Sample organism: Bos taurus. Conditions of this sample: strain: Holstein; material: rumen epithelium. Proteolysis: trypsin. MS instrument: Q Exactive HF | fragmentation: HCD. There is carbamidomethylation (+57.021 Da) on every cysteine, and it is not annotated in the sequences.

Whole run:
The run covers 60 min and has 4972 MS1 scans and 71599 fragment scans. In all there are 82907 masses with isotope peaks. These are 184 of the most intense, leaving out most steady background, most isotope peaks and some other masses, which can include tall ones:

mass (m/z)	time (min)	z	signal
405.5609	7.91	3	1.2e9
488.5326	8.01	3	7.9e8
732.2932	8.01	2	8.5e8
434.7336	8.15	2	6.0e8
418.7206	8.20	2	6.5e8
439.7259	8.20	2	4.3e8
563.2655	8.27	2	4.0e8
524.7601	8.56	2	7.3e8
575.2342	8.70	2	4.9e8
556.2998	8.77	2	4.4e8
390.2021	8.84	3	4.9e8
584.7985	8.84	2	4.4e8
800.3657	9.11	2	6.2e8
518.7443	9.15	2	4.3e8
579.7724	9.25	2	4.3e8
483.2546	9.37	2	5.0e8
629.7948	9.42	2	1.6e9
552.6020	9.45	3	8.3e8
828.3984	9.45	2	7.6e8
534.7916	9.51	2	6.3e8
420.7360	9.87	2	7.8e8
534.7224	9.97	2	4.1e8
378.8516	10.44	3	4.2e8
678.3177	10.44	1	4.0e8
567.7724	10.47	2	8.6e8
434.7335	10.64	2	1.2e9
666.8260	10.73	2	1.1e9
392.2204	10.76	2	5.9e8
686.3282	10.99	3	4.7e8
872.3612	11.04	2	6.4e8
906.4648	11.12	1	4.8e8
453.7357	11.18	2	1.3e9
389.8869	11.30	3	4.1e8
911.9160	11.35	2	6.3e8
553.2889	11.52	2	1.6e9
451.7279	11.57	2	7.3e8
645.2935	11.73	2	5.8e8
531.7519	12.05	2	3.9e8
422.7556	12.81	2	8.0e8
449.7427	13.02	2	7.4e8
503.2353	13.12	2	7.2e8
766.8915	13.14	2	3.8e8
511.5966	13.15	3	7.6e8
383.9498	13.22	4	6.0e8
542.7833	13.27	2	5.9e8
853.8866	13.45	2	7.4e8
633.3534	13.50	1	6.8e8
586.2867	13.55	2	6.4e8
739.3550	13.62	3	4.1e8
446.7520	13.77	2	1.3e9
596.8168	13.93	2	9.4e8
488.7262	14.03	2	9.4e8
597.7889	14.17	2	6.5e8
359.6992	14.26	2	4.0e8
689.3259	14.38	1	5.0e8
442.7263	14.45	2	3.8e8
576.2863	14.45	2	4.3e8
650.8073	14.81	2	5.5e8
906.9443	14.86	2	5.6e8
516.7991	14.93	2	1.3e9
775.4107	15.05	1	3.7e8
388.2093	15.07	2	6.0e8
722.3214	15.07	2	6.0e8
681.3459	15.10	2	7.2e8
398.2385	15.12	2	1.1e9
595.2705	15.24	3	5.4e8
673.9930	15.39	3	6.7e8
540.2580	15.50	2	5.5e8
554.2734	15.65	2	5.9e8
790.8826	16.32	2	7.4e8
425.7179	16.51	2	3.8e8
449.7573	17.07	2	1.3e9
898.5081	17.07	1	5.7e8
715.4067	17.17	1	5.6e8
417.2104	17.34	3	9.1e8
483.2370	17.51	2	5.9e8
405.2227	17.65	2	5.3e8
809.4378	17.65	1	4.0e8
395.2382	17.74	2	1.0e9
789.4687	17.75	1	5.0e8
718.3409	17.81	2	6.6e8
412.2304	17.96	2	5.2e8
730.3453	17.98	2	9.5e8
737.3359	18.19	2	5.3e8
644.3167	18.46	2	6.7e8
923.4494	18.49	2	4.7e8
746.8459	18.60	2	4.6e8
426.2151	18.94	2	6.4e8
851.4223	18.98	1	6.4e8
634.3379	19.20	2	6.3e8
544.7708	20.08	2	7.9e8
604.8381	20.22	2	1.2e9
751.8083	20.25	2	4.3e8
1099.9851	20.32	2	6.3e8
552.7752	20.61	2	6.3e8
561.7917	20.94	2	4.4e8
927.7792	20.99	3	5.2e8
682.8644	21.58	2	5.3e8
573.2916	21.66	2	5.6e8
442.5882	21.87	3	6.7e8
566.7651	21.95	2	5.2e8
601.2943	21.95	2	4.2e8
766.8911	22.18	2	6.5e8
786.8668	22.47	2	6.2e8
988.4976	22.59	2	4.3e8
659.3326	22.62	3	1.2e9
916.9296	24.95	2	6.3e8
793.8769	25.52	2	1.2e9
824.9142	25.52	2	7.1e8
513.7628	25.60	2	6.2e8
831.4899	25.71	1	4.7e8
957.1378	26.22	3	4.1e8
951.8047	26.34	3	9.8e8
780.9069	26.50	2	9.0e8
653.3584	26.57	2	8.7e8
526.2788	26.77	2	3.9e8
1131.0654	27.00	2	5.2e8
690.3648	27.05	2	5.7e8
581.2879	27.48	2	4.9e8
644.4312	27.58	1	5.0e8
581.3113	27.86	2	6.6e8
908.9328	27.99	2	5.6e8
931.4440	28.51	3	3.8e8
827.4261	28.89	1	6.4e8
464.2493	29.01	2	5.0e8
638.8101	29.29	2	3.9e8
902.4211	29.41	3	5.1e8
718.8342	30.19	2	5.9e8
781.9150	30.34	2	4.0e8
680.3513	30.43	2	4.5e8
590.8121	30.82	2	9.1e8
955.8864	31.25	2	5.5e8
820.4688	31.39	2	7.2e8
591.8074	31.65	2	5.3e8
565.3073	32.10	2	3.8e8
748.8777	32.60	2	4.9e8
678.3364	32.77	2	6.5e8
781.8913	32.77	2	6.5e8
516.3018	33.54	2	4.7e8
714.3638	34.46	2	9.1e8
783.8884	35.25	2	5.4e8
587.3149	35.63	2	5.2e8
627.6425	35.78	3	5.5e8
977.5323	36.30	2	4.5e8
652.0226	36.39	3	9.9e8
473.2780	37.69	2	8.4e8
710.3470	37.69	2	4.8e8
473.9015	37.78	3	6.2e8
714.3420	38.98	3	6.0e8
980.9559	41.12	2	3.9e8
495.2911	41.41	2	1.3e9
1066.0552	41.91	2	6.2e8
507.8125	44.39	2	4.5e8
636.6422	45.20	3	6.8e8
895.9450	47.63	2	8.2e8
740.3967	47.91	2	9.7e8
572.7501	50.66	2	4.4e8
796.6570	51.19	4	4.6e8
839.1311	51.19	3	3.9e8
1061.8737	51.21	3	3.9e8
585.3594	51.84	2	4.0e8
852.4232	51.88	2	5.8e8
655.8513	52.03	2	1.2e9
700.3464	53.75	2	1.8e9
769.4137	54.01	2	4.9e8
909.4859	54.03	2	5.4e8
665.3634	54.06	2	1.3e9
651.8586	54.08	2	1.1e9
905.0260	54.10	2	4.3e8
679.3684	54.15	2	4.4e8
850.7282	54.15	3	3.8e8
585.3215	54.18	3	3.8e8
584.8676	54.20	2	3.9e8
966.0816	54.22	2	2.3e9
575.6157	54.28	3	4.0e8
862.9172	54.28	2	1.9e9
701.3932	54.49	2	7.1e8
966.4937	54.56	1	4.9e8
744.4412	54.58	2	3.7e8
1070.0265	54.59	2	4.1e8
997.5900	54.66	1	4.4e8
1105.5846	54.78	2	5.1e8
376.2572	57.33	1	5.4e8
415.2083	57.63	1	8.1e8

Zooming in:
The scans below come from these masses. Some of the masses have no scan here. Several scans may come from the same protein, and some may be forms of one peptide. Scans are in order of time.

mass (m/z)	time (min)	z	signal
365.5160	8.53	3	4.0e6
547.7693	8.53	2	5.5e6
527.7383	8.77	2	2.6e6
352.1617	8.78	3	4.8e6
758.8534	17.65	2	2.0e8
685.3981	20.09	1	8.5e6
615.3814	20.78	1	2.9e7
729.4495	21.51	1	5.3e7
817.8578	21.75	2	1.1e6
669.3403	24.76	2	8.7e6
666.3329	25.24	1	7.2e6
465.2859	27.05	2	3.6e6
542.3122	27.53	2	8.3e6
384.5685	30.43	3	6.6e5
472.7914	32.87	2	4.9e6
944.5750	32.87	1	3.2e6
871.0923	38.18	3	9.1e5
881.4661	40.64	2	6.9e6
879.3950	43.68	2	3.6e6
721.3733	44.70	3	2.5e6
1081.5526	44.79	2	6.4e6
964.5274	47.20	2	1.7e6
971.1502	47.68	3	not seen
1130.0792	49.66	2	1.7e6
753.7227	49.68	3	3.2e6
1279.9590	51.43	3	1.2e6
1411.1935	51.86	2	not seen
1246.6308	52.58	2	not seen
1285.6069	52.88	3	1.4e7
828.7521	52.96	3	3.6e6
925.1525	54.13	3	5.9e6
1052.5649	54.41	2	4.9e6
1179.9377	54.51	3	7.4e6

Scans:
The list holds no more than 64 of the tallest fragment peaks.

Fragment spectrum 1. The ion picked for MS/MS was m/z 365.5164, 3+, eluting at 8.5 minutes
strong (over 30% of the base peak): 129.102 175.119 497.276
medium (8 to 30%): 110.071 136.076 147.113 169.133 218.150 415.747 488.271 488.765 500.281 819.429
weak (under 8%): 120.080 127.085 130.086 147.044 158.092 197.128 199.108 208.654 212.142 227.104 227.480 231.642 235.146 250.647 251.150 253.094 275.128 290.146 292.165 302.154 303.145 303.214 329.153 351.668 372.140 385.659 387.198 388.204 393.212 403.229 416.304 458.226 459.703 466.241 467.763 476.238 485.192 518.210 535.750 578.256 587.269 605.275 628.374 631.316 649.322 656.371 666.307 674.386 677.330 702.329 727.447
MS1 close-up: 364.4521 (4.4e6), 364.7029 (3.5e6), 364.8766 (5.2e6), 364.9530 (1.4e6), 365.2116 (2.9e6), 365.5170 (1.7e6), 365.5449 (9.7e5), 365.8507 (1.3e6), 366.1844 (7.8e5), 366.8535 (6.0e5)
Peak annotations: y1-H2O = 129.102, y1-NH3 = 130.086, Imm-Y = 136.076, y1 = 147.113, y2 = 218.150, b2 = 292.165, y5²⁺ = 303.145, y6²⁺ = 351.668, b3 = 393.212, y4-H2O = 458.226, y8²⁺ = 466.241, y4 = 476.238, y5-H2O = 587.269, y5 = 605.275, y6 = 702.329
Possible sequences:
1. YKTPEEEAK - 99%

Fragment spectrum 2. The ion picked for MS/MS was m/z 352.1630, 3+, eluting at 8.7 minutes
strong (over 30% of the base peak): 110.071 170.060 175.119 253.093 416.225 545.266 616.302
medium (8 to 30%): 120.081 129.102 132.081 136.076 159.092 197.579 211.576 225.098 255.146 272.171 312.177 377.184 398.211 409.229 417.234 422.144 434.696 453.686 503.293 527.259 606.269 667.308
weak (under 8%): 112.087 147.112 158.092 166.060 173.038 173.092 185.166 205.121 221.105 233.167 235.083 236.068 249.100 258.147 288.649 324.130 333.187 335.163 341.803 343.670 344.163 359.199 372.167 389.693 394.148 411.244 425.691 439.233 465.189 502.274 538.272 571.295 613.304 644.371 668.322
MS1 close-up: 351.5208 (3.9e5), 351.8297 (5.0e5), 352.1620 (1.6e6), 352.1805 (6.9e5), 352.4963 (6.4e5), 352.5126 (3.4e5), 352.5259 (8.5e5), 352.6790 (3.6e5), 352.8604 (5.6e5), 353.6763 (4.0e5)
Peak annotations: Imm-H = 110.071, Imm-R-NH3 = 112.087, y1-NH3 = 158.092, Imm-W = 159.092, y1 = 175.119, y2-NH3 = 255.146, y2 = 272.171, internal DHA = 324.130, y3 = 359.199, y7²⁺ = 377.184, y4-H2O = 398.211, y4 = 416.225, y8-H2O²⁺ = 425.691, y8²⁺ = 434.696, y5-H2O = 527.259, y5 = 545.266, y6 = 616.302
Possible sequences:
1. WDHAEGSPR - 99%

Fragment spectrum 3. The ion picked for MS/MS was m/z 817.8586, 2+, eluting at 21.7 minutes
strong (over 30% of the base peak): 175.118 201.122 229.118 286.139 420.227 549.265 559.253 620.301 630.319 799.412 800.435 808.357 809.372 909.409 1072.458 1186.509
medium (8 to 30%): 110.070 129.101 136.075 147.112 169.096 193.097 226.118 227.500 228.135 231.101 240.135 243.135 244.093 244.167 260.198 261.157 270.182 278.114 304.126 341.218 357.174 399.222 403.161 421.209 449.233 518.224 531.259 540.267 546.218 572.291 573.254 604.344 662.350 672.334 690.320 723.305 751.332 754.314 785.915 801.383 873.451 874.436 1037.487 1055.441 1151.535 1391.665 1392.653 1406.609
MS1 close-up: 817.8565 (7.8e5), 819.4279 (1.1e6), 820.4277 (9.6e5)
Peak annotations: y1-H2O = 129.101, Imm-Y = 136.075, y1 = 147.112, a2 = 201.122, b2 = 229.118, y2 = 261.157, internal YN = 278.114, b3 = 286.139, y4 = 449.233, b5-NH3 = 546.218, y6 = 620.301, y7 = 751.332, y8 = 808.357, y9 = 909.409, y10-NH3 = 1055.441, b10 = 1072.458, y11 = 1186.509, y13 = 1406.609
Possible sequences:
1. VEGYNYTGMGNSTNK - 99%

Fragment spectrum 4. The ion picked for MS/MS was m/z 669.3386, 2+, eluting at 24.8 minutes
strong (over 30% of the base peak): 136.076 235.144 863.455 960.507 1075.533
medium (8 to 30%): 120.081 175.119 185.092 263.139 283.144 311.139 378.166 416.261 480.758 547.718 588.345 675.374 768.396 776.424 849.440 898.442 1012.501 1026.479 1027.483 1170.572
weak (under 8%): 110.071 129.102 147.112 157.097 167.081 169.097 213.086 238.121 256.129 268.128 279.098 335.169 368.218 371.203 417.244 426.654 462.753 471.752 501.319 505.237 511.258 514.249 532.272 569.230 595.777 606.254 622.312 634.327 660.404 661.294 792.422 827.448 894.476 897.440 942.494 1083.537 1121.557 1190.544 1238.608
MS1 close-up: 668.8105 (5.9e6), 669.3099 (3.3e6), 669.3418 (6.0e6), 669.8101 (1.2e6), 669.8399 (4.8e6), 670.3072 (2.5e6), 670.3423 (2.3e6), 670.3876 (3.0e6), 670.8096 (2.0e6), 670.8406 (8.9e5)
Peak annotations: Imm-Y = 136.076, internal PS-CO = 157.097, internal PS-H2O = 167.081, y1 = 175.119, internal PS = 185.092, internal DP = 213.086, a2 = 235.144, b2 = 263.139, internal YD = 279.098, y3-NH3 = 371.203, b3 = 378.166, y9-H2O²⁺ = 471.752, y9²⁺ = 480.758, y4 = 501.319, y5 = 588.345, y6 = 675.374, y7 = 776.424, y8 = 863.455, y9-H2O = 942.494, y9 = 960.507, y10 = 1075.533, y11 = 1238.608
Possible sequences:
1. VYDPSTSSLNVR - 99%
Further peaks fit a co-eluting peptide: FYEEVHDLER (2+, m/z 668.81): b2 = 311.139, y3 = 417.244, y4 = 532.272, y6 = 768.396, y7 = 897.440, y8 = 1026.479

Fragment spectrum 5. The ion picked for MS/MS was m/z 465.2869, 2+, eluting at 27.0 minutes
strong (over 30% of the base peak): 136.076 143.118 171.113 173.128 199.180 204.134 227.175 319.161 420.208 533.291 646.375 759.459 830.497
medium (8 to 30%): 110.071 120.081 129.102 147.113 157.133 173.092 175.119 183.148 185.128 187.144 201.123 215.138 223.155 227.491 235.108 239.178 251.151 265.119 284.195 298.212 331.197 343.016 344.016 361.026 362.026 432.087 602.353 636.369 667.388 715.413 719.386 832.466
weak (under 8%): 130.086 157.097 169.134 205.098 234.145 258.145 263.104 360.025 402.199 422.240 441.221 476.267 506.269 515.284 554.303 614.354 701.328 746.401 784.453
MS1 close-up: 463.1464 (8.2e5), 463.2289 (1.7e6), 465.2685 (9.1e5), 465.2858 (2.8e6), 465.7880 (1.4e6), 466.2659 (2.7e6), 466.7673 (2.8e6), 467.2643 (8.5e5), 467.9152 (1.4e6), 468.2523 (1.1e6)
Peak annotations: y1-H2O = 129.102, y1-NH3 = 130.086, a2 = 143.118, y1 = 147.113, internal AI-CO = 157.133, b2 = 171.113, internal AI = 185.128, internal IT-CO = 187.144, internal II-CO = 199.180, y2 = 204.134, internal IT = 215.138, internal II = 227.175, y5-H2O²⁺ = 258.145, b3 = 284.195, internal AII = 298.212, y3 = 319.161, y4-H2O = 402.199, y4 = 420.208, y5-H2O = 515.284, y5 = 533.291, y6 = 646.375, y7 = 759.459, y8 = 830.497
Possible sequences:
1. VAIIITDGK - 98%

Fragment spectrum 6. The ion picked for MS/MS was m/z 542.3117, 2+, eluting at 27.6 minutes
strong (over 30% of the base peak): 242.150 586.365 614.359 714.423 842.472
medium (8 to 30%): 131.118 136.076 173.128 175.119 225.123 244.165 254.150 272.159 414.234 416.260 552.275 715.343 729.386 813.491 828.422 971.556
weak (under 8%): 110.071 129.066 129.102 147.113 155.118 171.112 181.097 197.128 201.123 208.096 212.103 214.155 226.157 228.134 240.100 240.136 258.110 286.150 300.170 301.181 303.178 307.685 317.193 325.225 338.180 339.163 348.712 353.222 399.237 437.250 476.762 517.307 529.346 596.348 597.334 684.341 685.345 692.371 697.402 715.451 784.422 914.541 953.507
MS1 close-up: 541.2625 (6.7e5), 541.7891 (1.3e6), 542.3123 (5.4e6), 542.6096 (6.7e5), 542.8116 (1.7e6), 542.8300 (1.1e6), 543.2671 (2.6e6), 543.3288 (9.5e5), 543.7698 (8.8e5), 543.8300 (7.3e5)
Peak annotations: y1 = 175.119, a2 = 214.155, b2-NH3 = 225.123, b2 = 242.150, y5²⁺ = 307.685, b3-H2O = 339.163, y3-NH3 = 399.237, y3 = 416.260, y8-H2O²⁺ = 476.762, y4 = 517.307, y5-H2O = 596.348, y5-NH3 = 597.334, y5 = 614.359, y7 = 842.472, y8-NH3 = 953.507
Possible sequences:
1. LQDLPTQLR - 95%

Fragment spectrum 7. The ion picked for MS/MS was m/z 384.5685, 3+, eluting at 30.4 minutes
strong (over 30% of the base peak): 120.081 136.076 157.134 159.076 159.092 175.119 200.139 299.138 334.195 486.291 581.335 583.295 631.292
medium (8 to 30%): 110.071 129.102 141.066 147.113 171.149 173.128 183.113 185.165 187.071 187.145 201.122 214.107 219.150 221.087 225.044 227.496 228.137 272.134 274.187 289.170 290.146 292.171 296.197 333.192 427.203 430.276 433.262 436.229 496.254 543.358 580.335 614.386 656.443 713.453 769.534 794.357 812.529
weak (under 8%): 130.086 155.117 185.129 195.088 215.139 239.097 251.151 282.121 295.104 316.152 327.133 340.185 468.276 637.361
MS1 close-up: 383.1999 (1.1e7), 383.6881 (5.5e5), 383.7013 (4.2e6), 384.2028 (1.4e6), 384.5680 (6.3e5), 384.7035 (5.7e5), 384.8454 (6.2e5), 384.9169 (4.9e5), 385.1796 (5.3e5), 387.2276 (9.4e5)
Peak annotations: Imm-H = 110.071, y1 = 175.119, y2 = 274.187, y4 = 430.276, b5 = 496.254, y5 = 543.358, y6 = 656.443, y7 = 769.534
Possible sequences:
1. TSGHLLLGVVR - 85%
2. anything else - 15%

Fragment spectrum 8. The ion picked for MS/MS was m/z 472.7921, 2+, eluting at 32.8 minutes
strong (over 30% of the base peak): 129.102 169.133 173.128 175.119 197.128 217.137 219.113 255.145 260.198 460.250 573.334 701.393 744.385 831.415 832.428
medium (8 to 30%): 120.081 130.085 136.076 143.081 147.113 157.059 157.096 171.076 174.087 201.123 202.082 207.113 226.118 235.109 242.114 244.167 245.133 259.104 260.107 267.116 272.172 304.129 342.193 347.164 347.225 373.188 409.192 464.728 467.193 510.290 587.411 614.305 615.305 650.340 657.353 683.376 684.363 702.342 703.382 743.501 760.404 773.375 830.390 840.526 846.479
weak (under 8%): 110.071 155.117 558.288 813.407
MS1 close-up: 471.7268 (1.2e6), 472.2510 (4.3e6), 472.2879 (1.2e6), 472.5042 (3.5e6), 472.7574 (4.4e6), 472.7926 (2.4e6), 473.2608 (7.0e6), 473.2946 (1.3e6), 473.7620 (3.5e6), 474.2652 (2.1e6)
Peak annotations: y1-H2O = 129.102, y1-NH3 = 130.085, y1 = 147.113, a2 = 174.087, b2 = 202.082, b3 = 259.104, y2 = 260.198, y5 = 587.411, y7 = 743.501
Possible sequences:
1. NSGVITILK - 90%

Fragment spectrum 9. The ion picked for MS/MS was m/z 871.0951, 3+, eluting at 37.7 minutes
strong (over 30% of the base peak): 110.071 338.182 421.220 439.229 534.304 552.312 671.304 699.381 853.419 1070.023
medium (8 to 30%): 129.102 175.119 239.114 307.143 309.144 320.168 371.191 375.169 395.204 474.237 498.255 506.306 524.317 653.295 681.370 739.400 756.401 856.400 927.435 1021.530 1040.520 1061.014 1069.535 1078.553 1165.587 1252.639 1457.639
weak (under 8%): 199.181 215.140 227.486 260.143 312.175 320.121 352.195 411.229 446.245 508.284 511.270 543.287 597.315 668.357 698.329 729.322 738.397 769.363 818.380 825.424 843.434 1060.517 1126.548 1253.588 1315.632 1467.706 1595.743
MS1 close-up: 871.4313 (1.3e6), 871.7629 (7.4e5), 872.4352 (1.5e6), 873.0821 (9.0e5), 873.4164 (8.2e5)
Peak annotations: Imm-H = 110.071, y1 = 175.119, b2 = 260.143, y2 = 312.175, b3 = 375.169, a4 = 446.245, b4 = 474.237, y3 = 498.255, y9²⁺ = 511.270, y5 = 668.357, y6 = 739.400, y16-H2O²⁺ = 853.419, y9 = 1021.530, y20-H2O²⁺ = 1060.517, y20-NH3²⁺ = 1061.014, y20²⁺ = 1069.535, y10 = 1078.553, y11 = 1165.587, y14 = 1467.706
Possible sequences:
1. MKDVPGFLQQSQSSGPGQAAVWHR - 99%
Further peaks fit a co-eluting peptide: LLTSHTGNTSNSEDILASACYTVR (3+, m/z 870.75): b5 = 552.312, y5 = 698.329, y6 = 769.363, y7 = 856.400, y8 = 927.435, y9 = 1040.520, b11 = 1126.548, b14 = 1457.639

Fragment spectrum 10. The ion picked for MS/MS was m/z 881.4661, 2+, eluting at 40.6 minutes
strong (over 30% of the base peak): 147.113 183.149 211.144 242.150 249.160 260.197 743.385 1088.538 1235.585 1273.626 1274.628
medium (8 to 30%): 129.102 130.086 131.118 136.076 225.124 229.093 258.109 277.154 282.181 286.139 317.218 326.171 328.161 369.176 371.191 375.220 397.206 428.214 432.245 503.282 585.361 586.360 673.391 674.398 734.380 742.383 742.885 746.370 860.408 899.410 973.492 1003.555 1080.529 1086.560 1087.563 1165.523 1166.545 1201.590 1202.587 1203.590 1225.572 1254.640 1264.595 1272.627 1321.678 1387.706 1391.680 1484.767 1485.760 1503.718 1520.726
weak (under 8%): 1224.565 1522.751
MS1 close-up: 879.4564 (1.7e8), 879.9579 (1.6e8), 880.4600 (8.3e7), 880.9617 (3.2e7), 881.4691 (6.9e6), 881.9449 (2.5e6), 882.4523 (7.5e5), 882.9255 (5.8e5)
Peak annotations: y1-H2O = 129.102, y1-NH3 = 130.086, Imm-Y = 136.076, y1 = 147.113, b2 = 229.093, b3 = 328.161, b9-NH3 = 1003.555, y9 = 1080.529, b11 = 1254.640, y11 = 1321.678
Possible sequences:
1. NNVILQPLQPDTPYK with a sodium ion in place of a proton (+21.982 Da); the site is not settled - 25%
2. QLEEQLRIM[Oxidation]DQTLK isolated at M+1 - 25%
3. anything else - 50%
Another sequence also explains some of the peaks.

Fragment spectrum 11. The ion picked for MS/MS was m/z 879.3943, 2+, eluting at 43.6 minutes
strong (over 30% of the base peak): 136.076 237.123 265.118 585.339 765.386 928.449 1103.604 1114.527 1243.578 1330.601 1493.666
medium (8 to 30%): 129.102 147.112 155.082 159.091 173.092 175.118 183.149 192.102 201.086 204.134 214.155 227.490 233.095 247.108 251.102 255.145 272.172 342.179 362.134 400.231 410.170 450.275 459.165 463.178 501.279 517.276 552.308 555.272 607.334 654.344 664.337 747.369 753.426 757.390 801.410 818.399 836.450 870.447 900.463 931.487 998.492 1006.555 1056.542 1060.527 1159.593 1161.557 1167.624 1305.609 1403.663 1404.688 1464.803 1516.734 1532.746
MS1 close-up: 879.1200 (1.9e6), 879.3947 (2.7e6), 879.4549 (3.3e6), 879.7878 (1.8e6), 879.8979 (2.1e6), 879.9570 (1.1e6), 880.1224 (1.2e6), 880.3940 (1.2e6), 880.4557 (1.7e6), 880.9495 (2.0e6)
Peak annotations: Imm-Y = 136.076, Imm-W = 159.091, y1 = 175.118, a2 = 237.123, b2-H2O = 247.108, internal YS = 251.102, y2-NH3 = 255.145, b2 = 265.118, y2 = 272.172, y3 = 400.231, b3-H2O = 410.170, y4 = 501.279, y5 = 664.337, y6-H2O = 747.369, y6 = 765.386, y7 = 928.449, y8 = 1114.527, y9 = 1243.578, y10 = 1330.601, y11 = 1493.666
Possible sequences:
1. YTYSEWYTYTQPR - 99%

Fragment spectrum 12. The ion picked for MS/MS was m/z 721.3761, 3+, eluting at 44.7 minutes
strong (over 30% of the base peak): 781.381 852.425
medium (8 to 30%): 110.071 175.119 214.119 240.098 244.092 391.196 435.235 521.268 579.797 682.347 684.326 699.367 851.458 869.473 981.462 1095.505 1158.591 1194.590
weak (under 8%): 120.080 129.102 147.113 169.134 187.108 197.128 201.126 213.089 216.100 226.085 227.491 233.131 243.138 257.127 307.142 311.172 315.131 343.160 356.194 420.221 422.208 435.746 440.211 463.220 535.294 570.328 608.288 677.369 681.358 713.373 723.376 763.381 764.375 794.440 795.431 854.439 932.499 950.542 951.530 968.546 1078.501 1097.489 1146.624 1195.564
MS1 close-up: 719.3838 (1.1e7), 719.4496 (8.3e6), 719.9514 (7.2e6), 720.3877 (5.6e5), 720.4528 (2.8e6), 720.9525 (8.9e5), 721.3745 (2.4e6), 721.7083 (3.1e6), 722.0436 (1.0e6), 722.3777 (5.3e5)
Peak annotations: y1 = 175.119, internal VT = 201.126, internal VN = 214.119, internal NE-CO = 216.100, b2-NH3 = 240.098, internal NE = 244.092, b2 = 257.127, internal NEA = 315.131, internal VNE = 343.160, b3 = 356.194, y7²⁺ = 391.196, y4 = 420.221, b4-NH3 = 440.211, y5 = 521.268, b5 = 570.328, b6-H2O = 681.358, b6-NH3 = 682.347, y6 = 684.326, b6 = 699.367, y14-H2O²⁺ = 723.376, y7-H2O = 763.381, y7 = 781.381, b7-H2O = 794.440, b7-NH3 = 795.431, b8-H2O = 851.458, y8 = 852.425, b8 = 869.473, b9-H2O = 950.542, b9-NH3 = 951.530, b9 = 968.546, y9 = 981.462, y10-NH3 = 1078.501, y10 = 1095.505, y11 = 1194.590
Possible sequences:
1. QQVTLEIGVVNEAPYTGTSR - 99%

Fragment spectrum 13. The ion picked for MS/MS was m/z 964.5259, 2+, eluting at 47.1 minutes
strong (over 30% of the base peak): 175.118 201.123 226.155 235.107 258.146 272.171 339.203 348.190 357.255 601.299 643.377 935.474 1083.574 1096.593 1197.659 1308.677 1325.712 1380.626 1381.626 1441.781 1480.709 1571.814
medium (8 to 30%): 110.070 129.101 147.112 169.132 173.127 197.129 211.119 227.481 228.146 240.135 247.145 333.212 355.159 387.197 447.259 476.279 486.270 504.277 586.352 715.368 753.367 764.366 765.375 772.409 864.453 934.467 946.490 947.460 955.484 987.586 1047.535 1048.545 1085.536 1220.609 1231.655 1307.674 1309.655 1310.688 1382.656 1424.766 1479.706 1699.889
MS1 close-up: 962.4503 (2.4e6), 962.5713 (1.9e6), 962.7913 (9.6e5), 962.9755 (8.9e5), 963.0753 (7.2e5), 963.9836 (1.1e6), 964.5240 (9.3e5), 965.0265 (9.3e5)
Peak annotations: a2 = 129.101, y1 = 147.112, b3-H2O = 240.135, b3 = 258.146, y3 = 333.212, b4-H2O = 339.203, internal TVF = 348.190, internal VTVF = 447.259, b5-H2O = 486.270, b5 = 504.277, y6 = 586.352, y7 = 643.377, y8 = 772.409, y11 = 1096.593, y12 = 1197.659, y13-H2O = 1307.674, y13-NH3 = 1308.677, y13 = 1325.712, y14 = 1424.766, y15 = 1571.814
Possible sequences:
1. GVTVFVQTPNLEGPGVSVK - 99%

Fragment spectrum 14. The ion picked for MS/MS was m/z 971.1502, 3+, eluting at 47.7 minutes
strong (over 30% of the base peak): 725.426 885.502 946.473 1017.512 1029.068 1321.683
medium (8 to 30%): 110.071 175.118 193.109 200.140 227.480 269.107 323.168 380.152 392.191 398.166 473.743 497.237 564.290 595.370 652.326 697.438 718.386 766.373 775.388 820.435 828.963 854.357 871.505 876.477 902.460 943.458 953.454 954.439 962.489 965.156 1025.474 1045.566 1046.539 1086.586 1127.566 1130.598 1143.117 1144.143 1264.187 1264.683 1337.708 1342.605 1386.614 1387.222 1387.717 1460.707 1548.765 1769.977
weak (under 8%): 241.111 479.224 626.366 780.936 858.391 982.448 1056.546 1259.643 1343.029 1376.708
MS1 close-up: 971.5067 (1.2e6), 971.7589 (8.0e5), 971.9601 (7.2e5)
Peak annotations: none made
Possible sequences: unknown

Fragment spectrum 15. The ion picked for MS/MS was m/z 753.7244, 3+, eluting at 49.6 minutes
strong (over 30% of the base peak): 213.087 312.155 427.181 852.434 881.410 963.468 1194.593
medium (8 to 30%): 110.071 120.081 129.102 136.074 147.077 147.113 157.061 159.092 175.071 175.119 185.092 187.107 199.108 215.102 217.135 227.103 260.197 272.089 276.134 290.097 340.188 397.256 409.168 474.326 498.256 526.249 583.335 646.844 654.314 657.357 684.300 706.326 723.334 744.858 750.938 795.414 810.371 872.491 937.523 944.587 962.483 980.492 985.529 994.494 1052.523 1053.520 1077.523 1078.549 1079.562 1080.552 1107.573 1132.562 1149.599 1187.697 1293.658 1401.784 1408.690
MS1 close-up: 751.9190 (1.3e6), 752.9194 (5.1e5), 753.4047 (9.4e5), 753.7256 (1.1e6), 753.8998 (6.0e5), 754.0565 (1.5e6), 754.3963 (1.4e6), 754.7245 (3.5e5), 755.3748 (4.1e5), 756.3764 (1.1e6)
Peak annotations: y1-H2O = 129.102, a2 = 147.077, y1 = 147.113, b2-H2O = 157.061, Imm-W = 159.092, b2 = 175.071, y2 = 260.197, b3-H2O = 272.089, b3 = 290.097, y4 = 474.326, y18³⁺ = 657.357, y14²⁺ = 750.938, y16²⁺ = 872.491, y9 = 944.587, y18²⁺ = 985.529, y11 = 1187.697, y13 = 1401.784
Possible sequences:
1. SSDPEGWVDVDKNSGVITILK - 99%

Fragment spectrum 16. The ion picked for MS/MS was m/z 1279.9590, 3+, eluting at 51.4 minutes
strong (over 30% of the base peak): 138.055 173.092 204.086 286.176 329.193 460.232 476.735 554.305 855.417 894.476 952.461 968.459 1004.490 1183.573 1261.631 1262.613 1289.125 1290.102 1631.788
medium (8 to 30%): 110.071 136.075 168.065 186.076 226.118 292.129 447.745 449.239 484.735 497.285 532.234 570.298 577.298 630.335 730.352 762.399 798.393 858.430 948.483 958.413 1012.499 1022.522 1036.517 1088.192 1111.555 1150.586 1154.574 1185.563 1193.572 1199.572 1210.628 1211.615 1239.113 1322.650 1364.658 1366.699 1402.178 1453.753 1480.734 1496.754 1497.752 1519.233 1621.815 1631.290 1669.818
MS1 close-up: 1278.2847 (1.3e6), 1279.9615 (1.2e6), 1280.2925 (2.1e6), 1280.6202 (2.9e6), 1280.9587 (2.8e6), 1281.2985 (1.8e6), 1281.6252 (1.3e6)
Peak annotations: Imm-H = 110.071, Imm-Y = 136.075, b2 = 173.092, b3 = 286.176, b4 = 449.239, internal PQPH = 460.232, b5 = 577.298, y6 = 762.399, b15²⁺ = 858.430, y8 = 948.483, b9 = 1036.517, y9 = 1111.555, y10 = 1210.628, b11 = 1261.631, y23²⁺ = 1289.125, y12 = 1366.699, y13 = 1453.753, y29²⁺ = 1631.290, y29²⁺+i = 1631.788, y15 = 1669.818
Possible sequences:
1. TAIYQPQPHPQPPPYGHCVTDSGVVYSVGMQWLK - 90%

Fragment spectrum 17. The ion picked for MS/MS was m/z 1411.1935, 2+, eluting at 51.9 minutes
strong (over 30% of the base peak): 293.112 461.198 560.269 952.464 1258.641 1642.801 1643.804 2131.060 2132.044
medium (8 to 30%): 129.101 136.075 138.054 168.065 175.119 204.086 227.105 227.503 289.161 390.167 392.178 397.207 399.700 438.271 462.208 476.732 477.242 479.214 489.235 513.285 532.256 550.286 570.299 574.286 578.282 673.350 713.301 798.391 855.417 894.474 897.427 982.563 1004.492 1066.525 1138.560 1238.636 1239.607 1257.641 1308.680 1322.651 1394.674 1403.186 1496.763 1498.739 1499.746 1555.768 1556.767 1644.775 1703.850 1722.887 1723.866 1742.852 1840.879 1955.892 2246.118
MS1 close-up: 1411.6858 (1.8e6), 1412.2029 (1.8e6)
Peak annotations: Imm-Y = 136.075, y1 = 175.119, b2 = 293.112, internal PEY = 390.167, b3 = 392.178, b4-H2O = 461.198, b4 = 479.214, internal PEYV = 489.235, a5 = 550.286, b5-H2O = 560.269, b5 = 578.282, b6-H2O = 673.350, y12 = 1257.641, y12+i = 1258.641, y15 = 1498.739, y15+i = 1499.746, y16 = 1555.768, y16+i = 1556.767, y17 = 1642.801, b16-H2O = 1643.804, y18-H2O = 1723.866
Possible sequences:
1. YEVSVIPEYVSGPGSPLTGNAATEEVR - 90%

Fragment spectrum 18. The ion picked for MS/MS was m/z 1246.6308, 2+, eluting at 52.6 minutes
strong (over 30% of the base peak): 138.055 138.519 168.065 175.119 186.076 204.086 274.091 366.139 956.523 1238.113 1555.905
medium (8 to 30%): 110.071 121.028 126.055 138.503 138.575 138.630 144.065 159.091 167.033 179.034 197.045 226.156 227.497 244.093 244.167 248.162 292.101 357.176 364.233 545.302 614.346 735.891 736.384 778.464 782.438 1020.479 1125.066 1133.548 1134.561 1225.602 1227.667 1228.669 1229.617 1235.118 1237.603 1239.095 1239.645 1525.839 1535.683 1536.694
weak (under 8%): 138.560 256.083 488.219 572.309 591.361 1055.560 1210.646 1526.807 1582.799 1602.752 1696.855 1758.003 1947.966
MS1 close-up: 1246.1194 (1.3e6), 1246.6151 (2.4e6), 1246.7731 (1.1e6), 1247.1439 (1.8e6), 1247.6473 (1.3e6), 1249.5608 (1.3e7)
Peak annotations: y1 = 175.119, b2 = 244.093, b3 = 357.176, b4 = 488.219, y4 = 545.302, y10²⁺ = 614.346, y12²⁺ = 735.891, y10-NH3 = 1210.646, y10 = 1227.667, y10+i = 1228.669, precursor-NH3²⁺ = 1237.603, precursor-NH3²⁺+i = 1238.113, b12 = 1535.683, b12+i = 1536.694, y13-NH3 = 1582.799
Possible sequences:
1. NELMYQLEQDRDLQAVLQER isolated at M+1 - 80%
2. anything else - 20%

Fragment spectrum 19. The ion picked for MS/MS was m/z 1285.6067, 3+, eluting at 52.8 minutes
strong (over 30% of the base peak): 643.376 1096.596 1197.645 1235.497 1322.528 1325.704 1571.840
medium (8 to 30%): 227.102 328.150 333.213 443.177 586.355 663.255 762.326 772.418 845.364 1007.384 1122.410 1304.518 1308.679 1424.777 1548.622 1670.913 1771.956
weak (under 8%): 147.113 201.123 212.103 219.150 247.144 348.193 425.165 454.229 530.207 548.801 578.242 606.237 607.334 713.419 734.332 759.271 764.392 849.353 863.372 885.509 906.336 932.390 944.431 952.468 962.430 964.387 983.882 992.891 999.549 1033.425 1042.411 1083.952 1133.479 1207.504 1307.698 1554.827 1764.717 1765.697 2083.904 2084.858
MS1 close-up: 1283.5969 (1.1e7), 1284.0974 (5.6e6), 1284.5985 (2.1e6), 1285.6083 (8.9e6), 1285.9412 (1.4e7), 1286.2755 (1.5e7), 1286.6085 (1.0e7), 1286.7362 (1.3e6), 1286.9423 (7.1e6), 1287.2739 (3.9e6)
Relative to scan 13, the neutral mass is about 1926.76 Da heavier. The peaks in common include that scan's y6, y7, y8, y11, y12, y13, y14 and y15.
Peak annotations: y1 = 147.113, internal LS = 201.123, internal PN = 212.103, internal VF-CO = 219.150, internal PE = 227.102, internal VF = 247.144, internal PET = 328.150, y3 = 333.213, internal TVF = 348.193, internal PETD = 443.177, internal PNLE = 454.229, y11²⁺ = 548.801, y6 = 586.355, internal PETDY = 606.237, y7 = 643.376, b7 = 759.271, y8 = 772.418, y9 = 885.509, b8 = 906.336, b17²⁺ = 964.387, b18-H2O²⁺ = 983.882, b18²⁺ = 992.891, y10 = 999.549, b9 = 1007.384, b19-H2O²⁺ = 1033.425, b20-H2O²⁺ = 1083.952, y11 = 1096.596, b10 = 1122.410, b21-H2O²⁺ = 1133.479, y12 = 1197.645, a11 = 1207.504, b11 = 1235.497, b12-H2O = 1304.518, y13-H2O = 1307.698, y13-NH3 = 1308.679, b12 = 1322.528, y13 = 1325.704, y14 = 1424.777, b14 = 1548.622, y15-NH3 = 1554.827, y15 = 1571.840, y16 = 1670.913, b16 = 1764.717, y17 = 1771.956
Possible sequences:
1. GSETSHCFTDLSPETDYGVTVFVQTPNLEGPGVSVK - 99%

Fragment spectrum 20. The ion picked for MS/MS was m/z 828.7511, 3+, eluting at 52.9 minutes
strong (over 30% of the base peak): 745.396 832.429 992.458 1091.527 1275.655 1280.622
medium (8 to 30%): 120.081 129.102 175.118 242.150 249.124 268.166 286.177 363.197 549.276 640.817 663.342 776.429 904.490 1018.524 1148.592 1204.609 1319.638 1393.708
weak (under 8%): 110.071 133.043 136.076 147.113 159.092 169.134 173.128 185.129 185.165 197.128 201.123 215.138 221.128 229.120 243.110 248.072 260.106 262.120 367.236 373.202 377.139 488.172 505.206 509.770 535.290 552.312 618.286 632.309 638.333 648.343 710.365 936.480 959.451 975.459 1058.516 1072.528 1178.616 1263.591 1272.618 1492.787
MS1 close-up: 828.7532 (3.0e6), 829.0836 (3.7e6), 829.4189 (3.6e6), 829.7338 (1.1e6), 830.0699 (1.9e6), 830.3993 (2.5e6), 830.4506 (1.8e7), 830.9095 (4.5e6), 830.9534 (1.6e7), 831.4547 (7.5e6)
Peak annotations: Imm-F = 120.081, Imm-C(cam) = 133.043, Imm-W = 159.092, internal PV-CO = 169.134, y1 = 175.118, internal PV = 197.128, internal TF-CO = 221.128, internal QI = 242.150, internal QN = 243.110, internal TF = 249.124, internal VC = 260.106, internal NF = 262.120, y3 = 363.197, y6²⁺ = 373.202, internal QNFD = 505.206, b9²⁺ = 509.770, b5 = 535.290, y4 = 549.276, b11²⁺ = 640.817, y5 = 648.343, b6 = 663.342, y6 = 745.396, b7 = 776.429, y7 = 832.429, b8 = 904.490, y8 = 992.458, b9 = 1018.524, y9 = 1091.527, y10 = 1204.609, b11-NH3 = 1263.591, b11 = 1280.622, y11 = 1319.638, b12 = 1393.708, b13 = 1492.787
Possible sequences:
1. KSATFQIQNFDIVCSPVWTSR - 99%

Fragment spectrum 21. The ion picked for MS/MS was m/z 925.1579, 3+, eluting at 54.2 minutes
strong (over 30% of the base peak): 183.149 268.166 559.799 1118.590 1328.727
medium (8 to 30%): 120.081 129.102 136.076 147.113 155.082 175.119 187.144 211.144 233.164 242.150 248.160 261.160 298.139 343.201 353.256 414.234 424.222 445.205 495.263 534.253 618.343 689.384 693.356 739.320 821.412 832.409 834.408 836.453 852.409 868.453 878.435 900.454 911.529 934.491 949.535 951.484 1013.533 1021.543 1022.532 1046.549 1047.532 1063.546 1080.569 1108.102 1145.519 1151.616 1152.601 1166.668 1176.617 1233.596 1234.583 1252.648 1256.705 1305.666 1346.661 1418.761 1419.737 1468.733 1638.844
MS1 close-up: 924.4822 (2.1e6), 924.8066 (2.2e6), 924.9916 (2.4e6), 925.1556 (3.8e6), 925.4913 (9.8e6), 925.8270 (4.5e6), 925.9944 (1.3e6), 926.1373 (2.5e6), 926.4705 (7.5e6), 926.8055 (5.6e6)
Peak annotations: Imm-F = 120.081, Imm-Y = 136.076, internal GP = 155.082, y1 = 175.119, internal PI-CO = 183.149, internal PI = 211.144, a2 = 233.164, b2 = 261.160, internal IPG = 268.166, b3 = 424.222, b4 = 495.263, y10²⁺ = 559.799, b6 = 693.356, b8 = 821.412, b9 = 878.435, y9 = 1021.543, y10 = 1118.590, y12 = 1328.727, b13 = 1346.661
Possible sequences:
1. LFYAPTAGGPEELVPIPGNTNYAILR - 90%

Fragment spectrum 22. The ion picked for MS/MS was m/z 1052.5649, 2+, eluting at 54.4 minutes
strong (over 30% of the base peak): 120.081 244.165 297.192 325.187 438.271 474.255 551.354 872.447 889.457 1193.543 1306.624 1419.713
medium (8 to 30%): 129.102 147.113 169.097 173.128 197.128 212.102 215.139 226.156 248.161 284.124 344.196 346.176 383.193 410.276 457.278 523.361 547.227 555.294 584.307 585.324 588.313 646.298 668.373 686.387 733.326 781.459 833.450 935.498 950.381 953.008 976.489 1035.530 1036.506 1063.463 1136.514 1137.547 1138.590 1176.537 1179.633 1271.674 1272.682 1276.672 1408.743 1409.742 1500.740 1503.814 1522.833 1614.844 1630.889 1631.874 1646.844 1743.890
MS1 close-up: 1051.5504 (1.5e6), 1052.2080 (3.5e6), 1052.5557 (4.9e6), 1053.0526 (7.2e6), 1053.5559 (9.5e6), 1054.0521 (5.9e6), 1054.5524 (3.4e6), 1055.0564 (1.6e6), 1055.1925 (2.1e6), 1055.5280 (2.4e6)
Peak annotations: y1-H2O = 129.102, y1 = 147.113, a2 = 173.128, y2 = 248.161, y4 = 474.255, y5-H2O = 584.307, b8 = 833.450, y11 = 1271.674, y11+i = 1272.682, y12 = 1408.743, y12+i = 1409.742, y13-H2O = 1503.814, b15 = 1630.889
Possible sequences:
1. SLPADVIHTVIENLQPETK - 90%

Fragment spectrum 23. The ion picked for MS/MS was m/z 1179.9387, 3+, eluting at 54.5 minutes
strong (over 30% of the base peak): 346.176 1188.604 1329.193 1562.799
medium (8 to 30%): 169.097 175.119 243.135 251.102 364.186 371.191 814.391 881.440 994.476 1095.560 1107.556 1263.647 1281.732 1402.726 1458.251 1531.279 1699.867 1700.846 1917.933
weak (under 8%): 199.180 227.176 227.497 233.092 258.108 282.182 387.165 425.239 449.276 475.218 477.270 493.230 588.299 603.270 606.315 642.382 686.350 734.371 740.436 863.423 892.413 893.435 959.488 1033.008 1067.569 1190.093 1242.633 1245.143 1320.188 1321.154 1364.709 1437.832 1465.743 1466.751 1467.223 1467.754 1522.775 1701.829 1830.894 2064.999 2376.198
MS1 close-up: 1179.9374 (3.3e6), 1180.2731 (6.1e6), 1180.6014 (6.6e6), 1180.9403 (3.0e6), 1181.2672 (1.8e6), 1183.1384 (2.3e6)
Peak annotations: internal PA = 169.097, y1 = 175.119, internal II-CO = 199.180, internal II = 227.176, b2-H2O = 233.092, internal IE = 243.135, b2 = 251.102, internal EQ = 258.108, b3-H2O = 346.176, b3 = 364.186, internal IEQ = 371.191, a4 = 449.276, b4 = 477.270, b5-H2O = 588.299, b5 = 606.315, b6 = 734.371, b7-H2O = 863.423, b7 = 881.440, y18²⁺ = 959.488, y19²⁺ = 1033.008, y22²⁺ = 1188.604, b11-NH3 = 1242.633, y23²⁺ = 1245.143, b23-H2O²⁺ = 1263.647, y25-H2O²⁺ = 1320.188, y25²⁺ = 1329.193, b25-H2O²⁺ = 1364.709, y26²⁺ = 1402.726, y27-NH3²⁺ = 1458.251, y27²⁺ = 1466.751, y28-NH3²⁺ = 1522.775, y28²⁺ = 1531.279, y15 = 1562.799, y16 = 1699.867, y17 = 1830.894, y18 = 1917.933, y19 = 2064.999, y22 = 2376.198
Possible sequences:
1. YSIIEQFPALPTLFSMHPTTGVITTSSSKLDR - 90%

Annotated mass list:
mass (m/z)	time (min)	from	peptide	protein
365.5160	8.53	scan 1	YKTPEEEAK	COL12A1
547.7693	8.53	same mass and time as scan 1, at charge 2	YKTPEEEAK	COL12A1
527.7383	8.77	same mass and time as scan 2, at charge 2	WDHAEGSPR	COL12A1
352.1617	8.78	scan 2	WDHAEGSPR	COL12A1
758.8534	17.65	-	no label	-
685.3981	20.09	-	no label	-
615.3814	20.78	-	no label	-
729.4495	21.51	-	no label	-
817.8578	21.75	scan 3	VEGYNYTGMGNSTNK	DHX9
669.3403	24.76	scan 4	VYDPSTSSLNVR	COL12A1
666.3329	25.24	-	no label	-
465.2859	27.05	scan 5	VAIIITDGK	COL12A1
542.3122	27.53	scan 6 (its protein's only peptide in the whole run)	LQDLPTQLR	ZNF175 (rests on one peptide)
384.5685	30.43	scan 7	TSGHLLLGVVR	RAD21
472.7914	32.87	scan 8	NSGVITILK	DSC2
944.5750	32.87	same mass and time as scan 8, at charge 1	NSGVITILK	DSC2
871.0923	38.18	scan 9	MKDVPGFLQQSQSSGPGQAAVWHR	PSMD13
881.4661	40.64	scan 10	NNVILQPLQPDTPYK with a sodium ion in place of a proton (+21.982 Da); the site is not settled (only a guess)	COL12A1, if the peptide is right
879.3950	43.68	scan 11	YTYSEWYTYTQPR	DSC2
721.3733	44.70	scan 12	QQVTLEIGVVNEAPYTGTSR	DSC2
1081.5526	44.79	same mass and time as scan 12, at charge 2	QQVTLEIGVVNEAPYTGTSR	DSC2
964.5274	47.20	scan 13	GVTVFVQTPNLEGPGVSVK	COL12A1
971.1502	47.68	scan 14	no label	-
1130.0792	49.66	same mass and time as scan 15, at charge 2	SSDPEGWVDVDKNSGVITILK	DSC2
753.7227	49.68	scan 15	SSDPEGWVDVDKNSGVITILK	DSC2
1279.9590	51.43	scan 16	TAIYQPQPHPQPPPYGHCVTDSGVVYSVGMQWLK	FN1
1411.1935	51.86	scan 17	YEVSVIPEYVSGPGSPLTGNAATEEVR	COL12A1
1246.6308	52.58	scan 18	NELMYQLEQDRDLQAVLQER isolated at M+1 (uncertain)	DHX9, if the peptide is right
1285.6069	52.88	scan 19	GSETSHCFTDLSPETDYGVTVFVQTPNLEGPGVSVK	COL12A1
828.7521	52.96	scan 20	KSATFQIQNFDIVCSPVWTSR	COL12A1
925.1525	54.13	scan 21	LFYAPTAGGPEELVPIPGNTNYAILR	COL12A1
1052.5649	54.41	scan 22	SLPADVIHTVIENLQPETK	COL12A1
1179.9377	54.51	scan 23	YSIIEQFPALPTLFSMHPTTGVITTSSSKLDR	DSC2

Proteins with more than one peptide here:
- Scans 1, 2, 4, 5, 13, 17, 19, 20, 21 and 22: 10 peptides of Collagen alpha-1(XII) chain (COL12A1, F1N401). These scans cover residues 244-252, 788-814, 952-970, 1600-1608, 1854-1874, 1878-1903, 2254-2289 and 2699-2719 of its 3065 residues. Scan 10 may belong here too.
- Scans 8, 11, 12, 15 and 23: 5 peptides of Desmocollin-2 (DSC2, P33545). These scans cover residues 236-267, 383-402, 463-483 and 783-795 of its 863 residues.